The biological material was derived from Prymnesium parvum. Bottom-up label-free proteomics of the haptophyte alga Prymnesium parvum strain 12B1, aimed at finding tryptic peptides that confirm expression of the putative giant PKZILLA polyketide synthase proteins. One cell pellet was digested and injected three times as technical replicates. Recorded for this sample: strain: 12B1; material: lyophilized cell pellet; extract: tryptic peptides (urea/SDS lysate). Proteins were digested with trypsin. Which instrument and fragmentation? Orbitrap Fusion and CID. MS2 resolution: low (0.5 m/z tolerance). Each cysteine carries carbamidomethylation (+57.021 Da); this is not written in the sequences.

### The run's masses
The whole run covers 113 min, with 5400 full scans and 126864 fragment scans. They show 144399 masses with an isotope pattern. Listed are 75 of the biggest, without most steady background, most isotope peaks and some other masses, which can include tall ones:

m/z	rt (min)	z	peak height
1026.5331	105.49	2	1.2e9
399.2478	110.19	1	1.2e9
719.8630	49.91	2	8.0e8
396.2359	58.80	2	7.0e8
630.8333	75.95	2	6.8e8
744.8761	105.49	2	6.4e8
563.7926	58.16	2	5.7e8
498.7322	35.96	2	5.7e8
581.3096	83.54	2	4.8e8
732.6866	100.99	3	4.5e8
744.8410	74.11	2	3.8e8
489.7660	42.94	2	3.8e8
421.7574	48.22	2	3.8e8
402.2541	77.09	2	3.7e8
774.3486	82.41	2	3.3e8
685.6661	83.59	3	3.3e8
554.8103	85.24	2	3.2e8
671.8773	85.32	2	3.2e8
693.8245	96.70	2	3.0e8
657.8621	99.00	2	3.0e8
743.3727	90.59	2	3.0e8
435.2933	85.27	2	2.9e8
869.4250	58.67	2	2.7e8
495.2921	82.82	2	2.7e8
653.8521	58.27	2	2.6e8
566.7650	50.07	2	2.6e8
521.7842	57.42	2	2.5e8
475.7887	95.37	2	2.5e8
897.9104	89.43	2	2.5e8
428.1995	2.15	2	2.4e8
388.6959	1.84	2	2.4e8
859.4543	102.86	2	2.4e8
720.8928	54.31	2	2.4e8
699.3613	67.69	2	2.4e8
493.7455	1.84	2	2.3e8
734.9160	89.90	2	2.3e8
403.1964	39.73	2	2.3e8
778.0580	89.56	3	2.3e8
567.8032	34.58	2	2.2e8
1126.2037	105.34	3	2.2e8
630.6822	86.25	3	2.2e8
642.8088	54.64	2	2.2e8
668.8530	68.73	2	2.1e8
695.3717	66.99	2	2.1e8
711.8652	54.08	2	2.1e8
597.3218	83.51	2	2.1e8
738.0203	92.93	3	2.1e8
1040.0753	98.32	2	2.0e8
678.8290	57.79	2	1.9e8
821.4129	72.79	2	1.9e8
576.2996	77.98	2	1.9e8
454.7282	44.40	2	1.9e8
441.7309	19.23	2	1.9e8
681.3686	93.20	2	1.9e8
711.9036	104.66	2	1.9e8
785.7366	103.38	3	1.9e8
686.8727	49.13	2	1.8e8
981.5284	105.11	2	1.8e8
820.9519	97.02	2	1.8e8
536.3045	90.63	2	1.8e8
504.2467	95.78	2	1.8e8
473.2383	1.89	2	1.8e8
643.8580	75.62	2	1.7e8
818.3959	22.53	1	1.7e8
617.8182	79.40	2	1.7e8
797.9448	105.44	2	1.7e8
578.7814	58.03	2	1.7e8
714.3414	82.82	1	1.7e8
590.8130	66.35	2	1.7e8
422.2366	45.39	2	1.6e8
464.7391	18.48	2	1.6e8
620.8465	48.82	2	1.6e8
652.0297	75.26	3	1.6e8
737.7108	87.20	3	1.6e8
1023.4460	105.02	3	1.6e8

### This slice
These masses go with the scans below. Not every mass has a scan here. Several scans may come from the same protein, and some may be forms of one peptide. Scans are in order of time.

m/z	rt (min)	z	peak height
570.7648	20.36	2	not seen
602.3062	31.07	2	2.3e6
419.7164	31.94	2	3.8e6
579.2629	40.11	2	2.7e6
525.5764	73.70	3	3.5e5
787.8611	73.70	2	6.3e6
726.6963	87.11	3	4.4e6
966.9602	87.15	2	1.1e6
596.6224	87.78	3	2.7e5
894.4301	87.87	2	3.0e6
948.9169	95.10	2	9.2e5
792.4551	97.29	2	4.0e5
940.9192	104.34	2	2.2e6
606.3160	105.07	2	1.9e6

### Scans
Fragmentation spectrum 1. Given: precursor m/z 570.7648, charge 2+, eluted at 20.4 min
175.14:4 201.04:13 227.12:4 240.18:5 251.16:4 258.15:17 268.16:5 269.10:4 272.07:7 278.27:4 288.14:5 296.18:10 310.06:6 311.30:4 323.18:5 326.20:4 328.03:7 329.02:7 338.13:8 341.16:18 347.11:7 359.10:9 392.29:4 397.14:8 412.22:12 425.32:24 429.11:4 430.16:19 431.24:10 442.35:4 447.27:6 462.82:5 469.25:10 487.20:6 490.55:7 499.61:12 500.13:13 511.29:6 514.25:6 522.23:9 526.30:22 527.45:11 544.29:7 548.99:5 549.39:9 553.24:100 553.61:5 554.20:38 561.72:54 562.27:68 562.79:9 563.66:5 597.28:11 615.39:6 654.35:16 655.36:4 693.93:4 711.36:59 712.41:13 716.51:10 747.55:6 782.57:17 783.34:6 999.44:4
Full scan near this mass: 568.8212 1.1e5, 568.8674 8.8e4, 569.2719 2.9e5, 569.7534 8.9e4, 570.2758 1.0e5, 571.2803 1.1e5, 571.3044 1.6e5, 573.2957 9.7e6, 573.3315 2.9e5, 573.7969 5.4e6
What each peak is:
175.14 y1 +R
338.13 y2 +Y
425.32 y3 +S
526.30 y4 +T
597.28 y5 +A
654.35 y6 +G
711.36 y7 +G
782.57 y8 +A
500.13 y10 2+ +SE
359.10 b4
430.16 b5 +A
487.20 b6 +G
544.29 b7 +G
615.39 b8 +A
716.51 b9 +T
341.16 b4-H2O
412.22 b5-H2O
469.25 b6-H2O
561.72 prec-H2O 2+
655.36 y6 iso1
712.41 y7 iso1
Peptide: AASEAGGATSYR (very strong)
Protein: Uncharacterized protein (AB1Y20_018106, A0AB34JNP3)

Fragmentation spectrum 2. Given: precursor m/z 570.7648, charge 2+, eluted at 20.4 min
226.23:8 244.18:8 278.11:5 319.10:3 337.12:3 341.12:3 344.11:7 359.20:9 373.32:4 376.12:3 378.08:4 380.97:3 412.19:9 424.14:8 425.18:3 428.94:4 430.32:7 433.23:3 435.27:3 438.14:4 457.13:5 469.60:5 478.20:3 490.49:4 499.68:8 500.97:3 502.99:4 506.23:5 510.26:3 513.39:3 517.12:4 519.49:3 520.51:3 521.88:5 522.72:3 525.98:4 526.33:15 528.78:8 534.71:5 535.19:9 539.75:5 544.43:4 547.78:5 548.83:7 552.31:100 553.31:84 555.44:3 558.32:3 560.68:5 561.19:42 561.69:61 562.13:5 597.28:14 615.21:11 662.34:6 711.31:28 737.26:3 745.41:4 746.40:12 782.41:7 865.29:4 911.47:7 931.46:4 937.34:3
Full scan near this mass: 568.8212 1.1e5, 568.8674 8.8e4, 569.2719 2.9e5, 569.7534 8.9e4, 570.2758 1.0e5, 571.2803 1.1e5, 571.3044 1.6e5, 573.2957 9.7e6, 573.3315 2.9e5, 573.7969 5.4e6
Same precursor as scan 1 and at about the same time. Recurring here: that scan's b4, b5, b8, y4, y7, y8 and y10 2+.
What each peak is:
526.33 y4
711.31 y7 +GGA
782.41 y8 +A
911.47 y9 +E
499.68 y10 2+ +S
535.19 y11 2+ +A
359.20 b4
430.32 b5 +A
615.21 b8 +GGA
341.12 b4-H2O
412.19 b5-H2O
597.28 y5 or b8-H2O
561.69 prec-H2O 2+
Peptide: AASEAGGATSYR (very strong)
Protein: Uncharacterized protein (AB1Y20_018106, A0AB34JNP3)

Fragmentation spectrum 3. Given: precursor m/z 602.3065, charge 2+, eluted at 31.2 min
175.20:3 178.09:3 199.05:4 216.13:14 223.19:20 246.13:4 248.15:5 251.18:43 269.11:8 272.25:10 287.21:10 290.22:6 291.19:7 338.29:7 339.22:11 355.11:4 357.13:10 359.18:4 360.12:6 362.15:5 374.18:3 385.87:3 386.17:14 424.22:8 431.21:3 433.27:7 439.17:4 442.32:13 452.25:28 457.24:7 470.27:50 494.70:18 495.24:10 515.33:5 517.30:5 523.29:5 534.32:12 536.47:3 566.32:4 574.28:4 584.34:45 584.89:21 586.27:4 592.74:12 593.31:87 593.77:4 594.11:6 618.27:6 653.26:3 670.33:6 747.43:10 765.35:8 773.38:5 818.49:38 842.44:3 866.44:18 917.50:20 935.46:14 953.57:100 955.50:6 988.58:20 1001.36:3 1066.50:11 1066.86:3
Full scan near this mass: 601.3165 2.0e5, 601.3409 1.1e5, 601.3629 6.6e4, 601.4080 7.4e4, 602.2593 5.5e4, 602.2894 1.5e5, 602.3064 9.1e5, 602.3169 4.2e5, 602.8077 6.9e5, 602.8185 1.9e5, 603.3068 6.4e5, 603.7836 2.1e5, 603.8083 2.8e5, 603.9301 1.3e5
What each peak is:
175.20 y1 +R
272.25 y2 +P
517.30 y5 +SGT
618.27 y6 +T
765.35 y7 +F
866.44 y8 +T
953.57 y9 +S
1066.50 y10 +L
251.18 b2 +HL
338.29 b3 +S
439.17 b4 +T
586.27 b5 +F
747.43 y7-H2O
935.46 y9-H2O
223.19 a2
593.31 prec-H2O 2+
Peptide: HLSTFTSGTPR (very strong)
Protein: inorganic diphosphatase (AB1Y20_020116, A0AB34JWA3)

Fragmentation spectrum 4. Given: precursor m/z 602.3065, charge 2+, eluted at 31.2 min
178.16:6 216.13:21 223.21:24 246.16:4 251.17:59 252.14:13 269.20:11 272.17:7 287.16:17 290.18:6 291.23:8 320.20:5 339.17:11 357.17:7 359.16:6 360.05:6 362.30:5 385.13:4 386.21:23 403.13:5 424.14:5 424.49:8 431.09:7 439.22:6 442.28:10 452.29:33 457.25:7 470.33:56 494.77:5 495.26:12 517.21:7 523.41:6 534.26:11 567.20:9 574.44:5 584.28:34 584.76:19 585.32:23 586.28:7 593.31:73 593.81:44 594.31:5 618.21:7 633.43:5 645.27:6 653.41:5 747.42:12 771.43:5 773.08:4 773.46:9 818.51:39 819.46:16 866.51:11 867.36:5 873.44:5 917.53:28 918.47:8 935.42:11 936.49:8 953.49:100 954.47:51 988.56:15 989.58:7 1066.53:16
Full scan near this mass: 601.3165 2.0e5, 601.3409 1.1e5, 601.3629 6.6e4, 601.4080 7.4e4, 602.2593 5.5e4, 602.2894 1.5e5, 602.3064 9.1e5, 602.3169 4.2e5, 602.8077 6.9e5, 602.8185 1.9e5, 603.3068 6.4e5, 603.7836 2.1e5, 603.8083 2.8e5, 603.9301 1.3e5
Same precursor as scan 3 and at about the same time. Recurring here: that scan's b2, b4, y2, y5, y6, y8, y9 and y10.
What each peak is:
272.17 y2 +PR
517.21 y5 +SGT
618.21 y6 +T
866.51 y8 +TF
953.49 y9 +S
1066.53 y10 +L
534.26 y10 2+
251.17 b2 +HL
439.22 b4 +ST
747.42 y7-H2O
935.42 y9-H2O
320.20 b3-H2O
223.21 a2
593.31 prec-H2O 2+
867.36 y8 iso1
954.47 y9 iso1
Peptide: HLSTFTSGTPR (very strong)
Protein: inorganic diphosphatase (AB1Y20_020116, A0AB34JWA3)

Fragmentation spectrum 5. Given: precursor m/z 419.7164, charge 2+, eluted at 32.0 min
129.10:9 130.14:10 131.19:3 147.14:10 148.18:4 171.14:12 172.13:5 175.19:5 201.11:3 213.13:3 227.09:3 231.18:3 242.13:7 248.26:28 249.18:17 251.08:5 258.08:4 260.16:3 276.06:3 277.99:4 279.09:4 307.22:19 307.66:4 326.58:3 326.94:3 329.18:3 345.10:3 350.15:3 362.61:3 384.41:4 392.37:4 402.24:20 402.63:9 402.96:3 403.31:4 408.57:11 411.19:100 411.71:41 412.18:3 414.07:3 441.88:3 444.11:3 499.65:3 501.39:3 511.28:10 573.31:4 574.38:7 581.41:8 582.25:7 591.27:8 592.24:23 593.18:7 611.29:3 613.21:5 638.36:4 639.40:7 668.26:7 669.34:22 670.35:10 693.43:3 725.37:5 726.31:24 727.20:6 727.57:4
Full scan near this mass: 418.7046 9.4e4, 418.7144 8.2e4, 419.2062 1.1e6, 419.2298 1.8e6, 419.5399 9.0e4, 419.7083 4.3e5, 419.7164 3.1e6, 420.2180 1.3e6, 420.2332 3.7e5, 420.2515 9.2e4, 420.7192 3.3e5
What each peak is:
147.14 y1 +K
248.26 y2 +T
581.41 y5 +AFD
668.26 y6 +S
725.37 y7 +G
171.14 b2 +IG
258.08 b3 +S
329.18 b4 +A
591.27 b6 +FD
129.10 y1-H2O
130.14 y1-NH3
231.18 y2-NH3
573.31 b6-H2O
411.19 prec-H2O 2+
Peptide: IGSAFDTK (very strong)
Protein: inorganic diphosphatase (AB1Y20_020116, A0AB34JWA3)

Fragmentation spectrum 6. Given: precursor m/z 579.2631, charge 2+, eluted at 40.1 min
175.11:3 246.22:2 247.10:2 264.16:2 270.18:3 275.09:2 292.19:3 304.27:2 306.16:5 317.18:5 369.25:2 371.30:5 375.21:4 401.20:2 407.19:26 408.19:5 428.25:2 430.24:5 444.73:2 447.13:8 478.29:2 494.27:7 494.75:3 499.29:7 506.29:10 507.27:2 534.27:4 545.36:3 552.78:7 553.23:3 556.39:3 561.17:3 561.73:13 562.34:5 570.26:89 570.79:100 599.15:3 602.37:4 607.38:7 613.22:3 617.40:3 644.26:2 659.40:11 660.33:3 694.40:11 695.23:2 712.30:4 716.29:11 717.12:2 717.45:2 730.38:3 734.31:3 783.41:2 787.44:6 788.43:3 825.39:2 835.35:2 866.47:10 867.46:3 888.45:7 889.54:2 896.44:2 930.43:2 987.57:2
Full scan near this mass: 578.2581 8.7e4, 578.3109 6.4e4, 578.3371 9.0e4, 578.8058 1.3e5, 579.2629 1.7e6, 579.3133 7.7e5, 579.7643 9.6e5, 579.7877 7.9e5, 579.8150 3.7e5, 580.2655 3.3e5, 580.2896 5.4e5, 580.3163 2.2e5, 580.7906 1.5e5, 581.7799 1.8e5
What each peak is:
175.11 y1 +R
306.16 y2 +M
407.19 y3 +T
506.29 y4 +V
607.38 y5 +T
694.40 y6 +S
866.47 y8 +GD
292.19 b2 +QY
275.09 b2-NH3
447.13 b4-NH3
534.27 b5-NH3
734.31 b7-NH3
835.35 b8-NH3
264.16 a2
570.26 prec-H2O 2+
408.19 y3 iso1
507.27 y4 iso1
695.23 y6 iso1
867.46 y8 iso1
Peptide: QYGDSTVTMR (very strong)
Protein: inorganic diphosphatase (AB1Y20_020116, A0AB34JWA3)

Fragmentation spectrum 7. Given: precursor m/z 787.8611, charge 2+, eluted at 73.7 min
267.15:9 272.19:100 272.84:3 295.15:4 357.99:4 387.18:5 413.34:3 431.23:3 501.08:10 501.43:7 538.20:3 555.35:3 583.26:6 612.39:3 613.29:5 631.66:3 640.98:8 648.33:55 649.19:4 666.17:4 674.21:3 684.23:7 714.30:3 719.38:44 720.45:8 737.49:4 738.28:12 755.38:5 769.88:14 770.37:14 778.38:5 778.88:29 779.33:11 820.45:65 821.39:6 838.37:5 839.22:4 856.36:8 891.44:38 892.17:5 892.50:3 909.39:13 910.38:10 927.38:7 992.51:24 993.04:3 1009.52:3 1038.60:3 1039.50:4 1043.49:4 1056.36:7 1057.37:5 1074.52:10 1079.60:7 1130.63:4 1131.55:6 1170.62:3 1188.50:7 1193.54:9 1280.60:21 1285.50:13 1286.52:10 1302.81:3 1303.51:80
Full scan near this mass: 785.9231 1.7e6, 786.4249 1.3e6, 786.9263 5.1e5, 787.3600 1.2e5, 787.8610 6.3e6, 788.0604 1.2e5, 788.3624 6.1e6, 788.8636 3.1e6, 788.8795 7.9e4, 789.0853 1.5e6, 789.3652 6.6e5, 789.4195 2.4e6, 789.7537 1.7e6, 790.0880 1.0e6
What each peak is:
272.19 y2 +PR
387.18 y3 +D
501.08 y4 +N
648.33 y5 +F
719.38 y6 +A
820.45 y7 +T
891.44 y8 +A
992.51 y9 +T
1079.60 y10 +S
1193.54 y11 +N
1280.60 y12 +S
640.98 y12 2+
714.30 y13 2+ +F
295.15 b2 +FF
583.26 b5 +SNS
684.23 b6 +T
755.38 b7 +A
856.36 b8 +T
927.38 b9 +A
1074.52 b10 +F
1188.50 b11 +N
1303.51 b12 +D
738.28 b7-NH3
838.37 b8-H2O
909.39 b9-H2O
1170.62 b11-H2O
1285.50 b12-H2O
267.15 a2
555.35 a5
778.88 prec-H2O 2+
649.19 y5 iso1
720.45 y6 iso1
821.39 y7 iso1
Peptide: FFSNSTATAFNDPR (very strong)
Protein: PABS domain-containing protein (AB1Y20_012565, A0AB34IJR8)

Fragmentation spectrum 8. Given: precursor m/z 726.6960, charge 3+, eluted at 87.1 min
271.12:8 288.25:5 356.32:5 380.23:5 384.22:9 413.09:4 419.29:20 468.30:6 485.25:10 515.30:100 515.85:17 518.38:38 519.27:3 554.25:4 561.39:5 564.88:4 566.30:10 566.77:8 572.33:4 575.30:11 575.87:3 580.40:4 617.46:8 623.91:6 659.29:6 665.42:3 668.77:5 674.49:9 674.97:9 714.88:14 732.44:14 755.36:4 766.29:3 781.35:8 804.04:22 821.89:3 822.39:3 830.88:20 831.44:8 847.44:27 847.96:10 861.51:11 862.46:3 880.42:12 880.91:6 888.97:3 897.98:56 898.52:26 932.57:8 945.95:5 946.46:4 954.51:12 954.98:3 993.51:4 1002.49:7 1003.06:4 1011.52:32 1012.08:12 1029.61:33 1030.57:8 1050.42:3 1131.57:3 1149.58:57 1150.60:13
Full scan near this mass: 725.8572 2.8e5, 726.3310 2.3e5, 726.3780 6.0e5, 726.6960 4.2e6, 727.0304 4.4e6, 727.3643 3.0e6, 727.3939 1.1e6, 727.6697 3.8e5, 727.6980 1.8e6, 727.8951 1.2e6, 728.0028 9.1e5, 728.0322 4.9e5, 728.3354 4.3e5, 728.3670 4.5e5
What each peak is:
288.25 y2 +LR
419.29 y3 +M
518.38 y4 +V
617.46 y5 +V
732.44 y6 +D
861.51 y7 +E
932.57 y8 +A
1029.61 y9 +P
515.30 y9 2+
564.88 y10 2+ +V
755.36 y13 2+ +HED
804.04 y14 2+ +P
847.44 y15 2+ +S
897.98 y16 2+ +T
954.51 y17 2+ +L
1011.52 y18 2+ +N
674.97 y18 3+
384.22 b4
485.25 b5 +T
572.33 b6 +S
1050.42 b10
1149.58 b11 +V
575.30 b11 2+
623.91 b12 2+ +P
659.29 b13 2+ +A
781.35 b15 2+ +ED
830.88 b16 2+ +V
880.42 b17 2+ +V
888.97 y16-H2O 2+
554.25 b6-H2O
1131.57 b11-H2O
566.30 b11-H2O 2+
714.88 b14-H2O 2+
821.89 b16-H2O 2+
993.51 b19-H2O 2+
519.27 y4 iso1
862.46 y7 iso1
1030.57 y9 iso1
1150.60 b11 iso1
Peptide: GVNLTSPHEDVPAEDVVMLR (very strong)
Protein: inorganic diphosphatase (AB1Y20_020116, A0AB34JWA3)

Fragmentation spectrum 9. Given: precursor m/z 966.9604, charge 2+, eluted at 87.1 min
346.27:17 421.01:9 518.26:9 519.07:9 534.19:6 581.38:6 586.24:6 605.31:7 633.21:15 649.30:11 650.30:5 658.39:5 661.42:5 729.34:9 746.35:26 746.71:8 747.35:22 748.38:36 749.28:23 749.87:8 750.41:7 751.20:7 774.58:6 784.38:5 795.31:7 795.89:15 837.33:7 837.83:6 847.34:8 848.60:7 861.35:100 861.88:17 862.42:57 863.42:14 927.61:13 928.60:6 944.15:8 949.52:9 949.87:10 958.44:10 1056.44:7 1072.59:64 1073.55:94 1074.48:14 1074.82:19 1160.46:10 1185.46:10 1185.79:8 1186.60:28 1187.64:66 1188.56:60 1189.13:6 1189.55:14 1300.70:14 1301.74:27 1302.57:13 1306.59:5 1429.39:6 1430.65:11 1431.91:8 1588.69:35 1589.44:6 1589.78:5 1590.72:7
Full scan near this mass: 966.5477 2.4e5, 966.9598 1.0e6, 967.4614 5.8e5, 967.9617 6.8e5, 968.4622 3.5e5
What each peak is:
346.27 y3 +AQK
748.38 y6 +CEI
847.34 y7 +V
1072.59 y9 +PQ
1187.64 y10 +D
1300.70 y11 +I
633.21 b5
746.35 b6 +I
861.35 b7 +D
958.44 b8 +P
1185.46 b10 +QV
729.34 b6-NH3
605.31 a5
1188.56 y10 iso1
Peptide: IVMCEIDPQVCEIAQK (very strong)
Protein: PABS domain-containing protein (AB1Y20_012565, A0AB34IJR8)

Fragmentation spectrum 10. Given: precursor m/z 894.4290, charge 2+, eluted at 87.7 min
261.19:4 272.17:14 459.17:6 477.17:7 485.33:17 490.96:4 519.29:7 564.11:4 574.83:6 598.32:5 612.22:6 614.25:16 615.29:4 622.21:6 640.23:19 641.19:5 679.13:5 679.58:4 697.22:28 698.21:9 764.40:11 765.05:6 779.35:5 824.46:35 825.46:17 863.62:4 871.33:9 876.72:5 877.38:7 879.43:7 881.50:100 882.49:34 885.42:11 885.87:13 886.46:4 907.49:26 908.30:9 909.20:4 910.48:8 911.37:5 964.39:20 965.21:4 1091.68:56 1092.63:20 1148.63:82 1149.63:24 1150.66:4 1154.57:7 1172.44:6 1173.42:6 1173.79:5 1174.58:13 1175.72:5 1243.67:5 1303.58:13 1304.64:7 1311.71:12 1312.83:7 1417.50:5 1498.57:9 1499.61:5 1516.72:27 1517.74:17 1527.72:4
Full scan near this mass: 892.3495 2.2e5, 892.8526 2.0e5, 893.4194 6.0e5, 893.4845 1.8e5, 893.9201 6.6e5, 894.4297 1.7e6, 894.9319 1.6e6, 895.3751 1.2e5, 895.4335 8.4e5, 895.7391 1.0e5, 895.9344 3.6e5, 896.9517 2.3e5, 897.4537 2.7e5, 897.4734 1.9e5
What each peak is:
272.17 y2 +PR
485.33 y5 +GGV
614.25 y6 +E
824.46 y8 +PI
881.50 y9 +G
1091.68 y11 +PI
1148.63 y12 +G
574.83 y12 2+
1311.71 y13 +Y
1527.72 y15 +TD
764.40 y15 2+
261.19 b2 +ME
477.17 b4 +TD
640.23 b5 +Y
697.22 b6 +G
907.49 b8 +PI
964.39 b9 +G
1174.58 b11 +PI
1303.58 b12 +E
1417.50 b14 +GG
1516.72 b15 +V
863.62 y9-H2O
459.17 b4-H2O
622.21 b5-H2O
679.13 b6-H2O
1498.57 b15-H2O
612.22 a5
879.43 a8
885.42 prec-H2O 2+
615.29 y6 iso1
641.19 b5 iso1
698.21 b6 iso1
825.46 y8 iso1
882.49 y9 iso1
908.30 b8 iso1
965.21 b9 iso1
1092.63 y11 iso1
1149.63 y12 iso1
1175.72 b11 iso1
1304.64 b12 iso1
1312.83 y13 iso1
1499.61 b15-H2O iso1
1517.74 b15 iso1
Peptide: METDYGPIGPIEGGVPR (very strong)
Protein: inorganic diphosphatase (AB1Y20_020116, A0AB34JWA3)

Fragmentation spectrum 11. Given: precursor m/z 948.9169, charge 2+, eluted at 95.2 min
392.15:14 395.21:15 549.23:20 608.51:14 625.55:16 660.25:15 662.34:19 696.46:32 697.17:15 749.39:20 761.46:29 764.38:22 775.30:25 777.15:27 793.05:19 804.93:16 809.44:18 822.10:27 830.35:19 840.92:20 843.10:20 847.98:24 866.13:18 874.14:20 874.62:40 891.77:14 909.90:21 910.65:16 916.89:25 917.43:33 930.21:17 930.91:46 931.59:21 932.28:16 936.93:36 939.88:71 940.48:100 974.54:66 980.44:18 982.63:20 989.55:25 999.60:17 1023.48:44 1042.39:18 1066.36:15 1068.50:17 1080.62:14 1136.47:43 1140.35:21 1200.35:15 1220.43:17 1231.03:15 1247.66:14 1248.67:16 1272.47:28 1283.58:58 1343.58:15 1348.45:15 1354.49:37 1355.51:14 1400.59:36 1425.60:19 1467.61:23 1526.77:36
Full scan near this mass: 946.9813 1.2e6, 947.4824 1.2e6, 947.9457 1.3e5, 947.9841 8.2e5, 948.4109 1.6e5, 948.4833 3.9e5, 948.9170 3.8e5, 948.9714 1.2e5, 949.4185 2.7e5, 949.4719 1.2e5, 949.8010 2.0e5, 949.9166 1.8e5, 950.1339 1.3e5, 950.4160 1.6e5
What each peak is:
549.23 y4
1023.48 y8
1136.47 y9 +I
1283.58 y10 +M[+15.9949]
1354.49 y11 +A
1467.61 y12 +L
843.10 y14 2+ +GC
761.46 b7
874.62 b8 +I
989.55 b9 +D
939.88 prec-H2O 2+
1355.51 y11 iso1
Peptide: VLGCLAM[+15.9949]IDDDETDWK (very strong)
Protein: inorganic diphosphatase (AB1Y20_020116, A0AB34JWA3)

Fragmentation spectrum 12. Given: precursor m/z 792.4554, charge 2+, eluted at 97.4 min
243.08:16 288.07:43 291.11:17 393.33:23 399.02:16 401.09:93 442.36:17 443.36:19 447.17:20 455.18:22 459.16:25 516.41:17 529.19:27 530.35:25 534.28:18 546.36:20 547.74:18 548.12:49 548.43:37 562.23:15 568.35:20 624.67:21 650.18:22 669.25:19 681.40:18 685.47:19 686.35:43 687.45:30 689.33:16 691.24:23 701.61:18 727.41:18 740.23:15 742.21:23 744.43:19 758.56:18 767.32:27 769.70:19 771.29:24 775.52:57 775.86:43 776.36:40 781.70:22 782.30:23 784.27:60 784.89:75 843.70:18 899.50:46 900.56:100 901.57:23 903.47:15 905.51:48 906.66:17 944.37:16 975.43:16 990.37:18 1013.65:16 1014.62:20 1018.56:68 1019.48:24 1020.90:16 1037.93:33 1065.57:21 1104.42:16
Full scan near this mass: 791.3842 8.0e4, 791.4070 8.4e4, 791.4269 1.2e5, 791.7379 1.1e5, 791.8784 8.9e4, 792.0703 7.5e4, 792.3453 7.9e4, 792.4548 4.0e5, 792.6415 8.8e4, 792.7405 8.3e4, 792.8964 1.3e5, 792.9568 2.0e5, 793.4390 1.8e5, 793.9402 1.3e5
What each peak is: nothing assigned
Peptide: unassigned

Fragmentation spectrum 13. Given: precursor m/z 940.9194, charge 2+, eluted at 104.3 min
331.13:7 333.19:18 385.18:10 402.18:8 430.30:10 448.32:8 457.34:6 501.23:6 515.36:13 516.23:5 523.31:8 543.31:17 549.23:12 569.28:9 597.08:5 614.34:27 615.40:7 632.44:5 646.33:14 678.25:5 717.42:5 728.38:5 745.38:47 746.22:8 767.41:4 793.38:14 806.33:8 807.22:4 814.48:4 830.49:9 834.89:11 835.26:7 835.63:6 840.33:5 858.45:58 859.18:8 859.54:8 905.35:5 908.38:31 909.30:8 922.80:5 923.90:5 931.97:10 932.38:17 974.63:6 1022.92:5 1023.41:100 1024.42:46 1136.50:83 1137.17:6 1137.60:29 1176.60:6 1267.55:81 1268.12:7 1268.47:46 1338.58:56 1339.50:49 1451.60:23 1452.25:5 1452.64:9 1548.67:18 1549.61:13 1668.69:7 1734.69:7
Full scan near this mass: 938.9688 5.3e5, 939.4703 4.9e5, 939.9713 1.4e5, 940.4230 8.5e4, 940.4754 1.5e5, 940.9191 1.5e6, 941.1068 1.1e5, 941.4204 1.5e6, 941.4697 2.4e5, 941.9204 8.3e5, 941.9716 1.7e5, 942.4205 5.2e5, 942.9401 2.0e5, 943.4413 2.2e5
Against scan 11, this peptide measures about 16.00 Da lighter. Recurring here: that scan's y4, y8 and y9. Moved by the same mass: that scan's b7 to 745.38, b8 to 858.45, y10 to 1267.55, y11 to 1338.58, y12 to 1451.60.
What each peak is:
333.19 y2 +WK
448.32 y3 +D
549.23 y4 +T
678.25 y5 +E
793.38 y6 +D
908.38 y7 +D
1023.41 y8 +D
1136.50 y9 +I
1267.55 y10 +M
1338.58 y11 +A
1451.60 y12 +L
806.33 y13 2+ +C
1668.69 y14 +G
834.89 y14 2+
430.30 b4
543.31 b5 +L
614.34 b6 +A
745.38 b7 +M
858.45 b8 +I
1548.67 b14
1734.69 b15 +W
728.38 b7-NH3
840.33 b8-H2O
402.18 a4
515.36 a5
717.42 a7
830.49 a8
931.97 prec-H2O 2+
615.40 b6 iso1
746.22 b7 iso1
909.30 y7 iso1
1024.42 y8 iso1
1339.50 y11 iso1
1549.61 b14 iso1
Peptide: VLGCLAMIDDDETDWK (very strong)
Protein: inorganic diphosphatase (AB1Y20_020116, A0AB34JWA3)

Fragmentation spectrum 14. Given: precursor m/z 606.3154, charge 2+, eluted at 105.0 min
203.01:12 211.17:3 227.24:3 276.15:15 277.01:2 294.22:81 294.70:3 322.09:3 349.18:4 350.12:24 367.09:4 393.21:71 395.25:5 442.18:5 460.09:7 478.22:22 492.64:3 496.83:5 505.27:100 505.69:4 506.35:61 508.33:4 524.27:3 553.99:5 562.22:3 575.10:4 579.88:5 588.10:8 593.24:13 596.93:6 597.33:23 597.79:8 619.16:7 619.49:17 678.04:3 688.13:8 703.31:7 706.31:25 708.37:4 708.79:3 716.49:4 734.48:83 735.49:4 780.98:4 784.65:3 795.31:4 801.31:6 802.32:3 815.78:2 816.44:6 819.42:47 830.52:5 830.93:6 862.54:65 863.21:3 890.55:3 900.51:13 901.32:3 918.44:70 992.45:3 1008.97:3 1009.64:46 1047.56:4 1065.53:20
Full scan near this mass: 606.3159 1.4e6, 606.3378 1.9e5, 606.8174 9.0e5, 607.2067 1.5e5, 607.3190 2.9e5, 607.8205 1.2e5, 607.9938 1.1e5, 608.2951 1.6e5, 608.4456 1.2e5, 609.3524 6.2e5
What each peak is:
294.22 y2 +FK
393.21 y3 +V
506.35 y4 +L
619.49 y5 +I
734.48 y6 +D
862.54 y7 +Q
1009.64 y8 +F
505.27 y8 2+
203.01 b2 +SD
350.12 b3 +F
478.22 b4 +Q
593.24 b5 +D
706.31 b6 +I
819.42 b7 +L
918.44 b8 +V
1065.53 b9 +F
276.15 y2-H2O
716.49 y6-H2O
801.31 b7-H2O
900.51 b8-H2O
1047.56 b9-H2O
322.09 a3
597.33 prec-H2O 2+
735.49 y6 iso1
901.32 b8-H2O iso1
Peptide: SDFQDILVFK (very strong)
Protein: PABS domain-containing protein (AB1Y20_012565, A0AB34IJR8)

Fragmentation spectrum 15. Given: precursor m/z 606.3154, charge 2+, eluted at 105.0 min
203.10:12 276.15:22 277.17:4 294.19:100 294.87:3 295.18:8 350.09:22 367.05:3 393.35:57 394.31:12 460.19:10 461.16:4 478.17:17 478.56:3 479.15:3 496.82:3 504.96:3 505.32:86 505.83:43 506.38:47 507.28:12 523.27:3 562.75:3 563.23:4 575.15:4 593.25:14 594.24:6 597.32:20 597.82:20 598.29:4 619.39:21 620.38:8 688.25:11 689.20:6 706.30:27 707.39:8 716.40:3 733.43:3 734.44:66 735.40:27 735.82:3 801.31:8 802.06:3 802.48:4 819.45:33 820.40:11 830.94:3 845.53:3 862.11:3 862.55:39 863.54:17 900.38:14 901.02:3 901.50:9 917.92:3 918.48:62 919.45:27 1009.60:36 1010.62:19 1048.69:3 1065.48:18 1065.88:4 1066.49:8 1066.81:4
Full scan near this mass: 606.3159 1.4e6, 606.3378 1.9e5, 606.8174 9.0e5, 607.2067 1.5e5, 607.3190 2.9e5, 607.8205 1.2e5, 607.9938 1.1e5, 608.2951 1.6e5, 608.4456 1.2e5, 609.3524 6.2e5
Same precursor as scan 14 and at about the same time. Recurring here: scan 14's y2, y3, y4, y5, y6, y7, y8 and y8 2+.
What each peak is:
294.19 y2 +FK
393.35 y3 +V
506.38 y4 +L
619.39 y5 +I
734.44 y6 +D
862.55 y7 +Q
1009.60 y8 +F
505.32 y8 2+
562.75 y9 2+ +D
203.10 b2 +SD
350.09 b3 +F
478.17 b4 +Q
593.25 b5 +D
706.30 b6 +I
819.45 b7 +L
918.48 b8 +V
1065.48 b9 +F
276.15 y2-H2O
716.40 y6-H2O
845.53 y7-NH3
460.19 b4-H2O
575.15 b5-H2O
688.25 b6-H2O
801.31 b7-H2O
900.38 b8-H2O
597.32 prec-H2O 2+
394.31 y3 iso1
507.28 y4 iso1
594.24 b5 iso1
620.38 y5 iso1
707.39 b6 iso1
735.40 y6 iso1
820.40 b7 iso1
863.54 y7 iso1
919.45 b8 iso1
1010.62 y8 iso1
Peptide: SDFQDILVFK (very strong)
Protein: PABS domain-containing protein (AB1Y20_012565, A0AB34IJR8)

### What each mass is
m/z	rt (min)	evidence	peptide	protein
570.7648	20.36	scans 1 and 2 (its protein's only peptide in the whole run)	AASEAGGATSYR	Uncharacterized protein (A0AB34JNP3) (rests on one peptide)
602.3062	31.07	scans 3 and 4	HLSTFTSGTPR	inorganic diphosphatase (A0AB34JWA3)
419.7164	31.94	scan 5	IGSAFDTK	inorganic diphosphatase (A0AB34JWA3)
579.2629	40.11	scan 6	QYGDSTVTMR	inorganic diphosphatase (A0AB34JWA3)
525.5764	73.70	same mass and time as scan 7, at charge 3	FFSNSTATAFNDPR	PABS domain-containing protein (A0AB34IJR8)
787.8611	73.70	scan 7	FFSNSTATAFNDPR	PABS domain-containing protein (A0AB34IJR8)
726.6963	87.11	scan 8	GVNLTSPHEDVPAEDVVMLR	inorganic diphosphatase (A0AB34JWA3)
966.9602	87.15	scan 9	IVMCEIDPQVCEIAQK	PABS domain-containing protein (A0AB34IJR8)
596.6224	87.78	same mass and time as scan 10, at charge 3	METDYGPIGPIEGGVPR	inorganic diphosphatase (A0AB34JWA3)
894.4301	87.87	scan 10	METDYGPIGPIEGGVPR	inorganic diphosphatase (A0AB34JWA3)
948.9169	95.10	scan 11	VLGCLAM[+15.9949]IDDDETDWK	inorganic diphosphatase (A0AB34JWA3)
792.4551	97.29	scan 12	unlabelled	-
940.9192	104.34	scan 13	VLGCLAMIDDDETDWK	inorganic diphosphatase (A0AB34JWA3)
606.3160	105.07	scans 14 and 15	SDFQDILVFK	PABS domain-containing protein (A0AB34IJR8)

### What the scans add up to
- Scans 3, 4, 5, 6, 8, 10, 11 and 13: 6 peptides of inorganic diphosphatase (AB1Y20_020116, A0AB34JWA3). These scans cover residues 32-41, 80-96, 128-147, 234-252 and 378-393 of its 476 residues.
- Scans 7, 9, 14 and 15: 3 peptides of PABS domain-containing protein (AB1Y20_012565, A0AB34IJR8). These scans cover residues 32-41 and 106-135 of its 328 residues.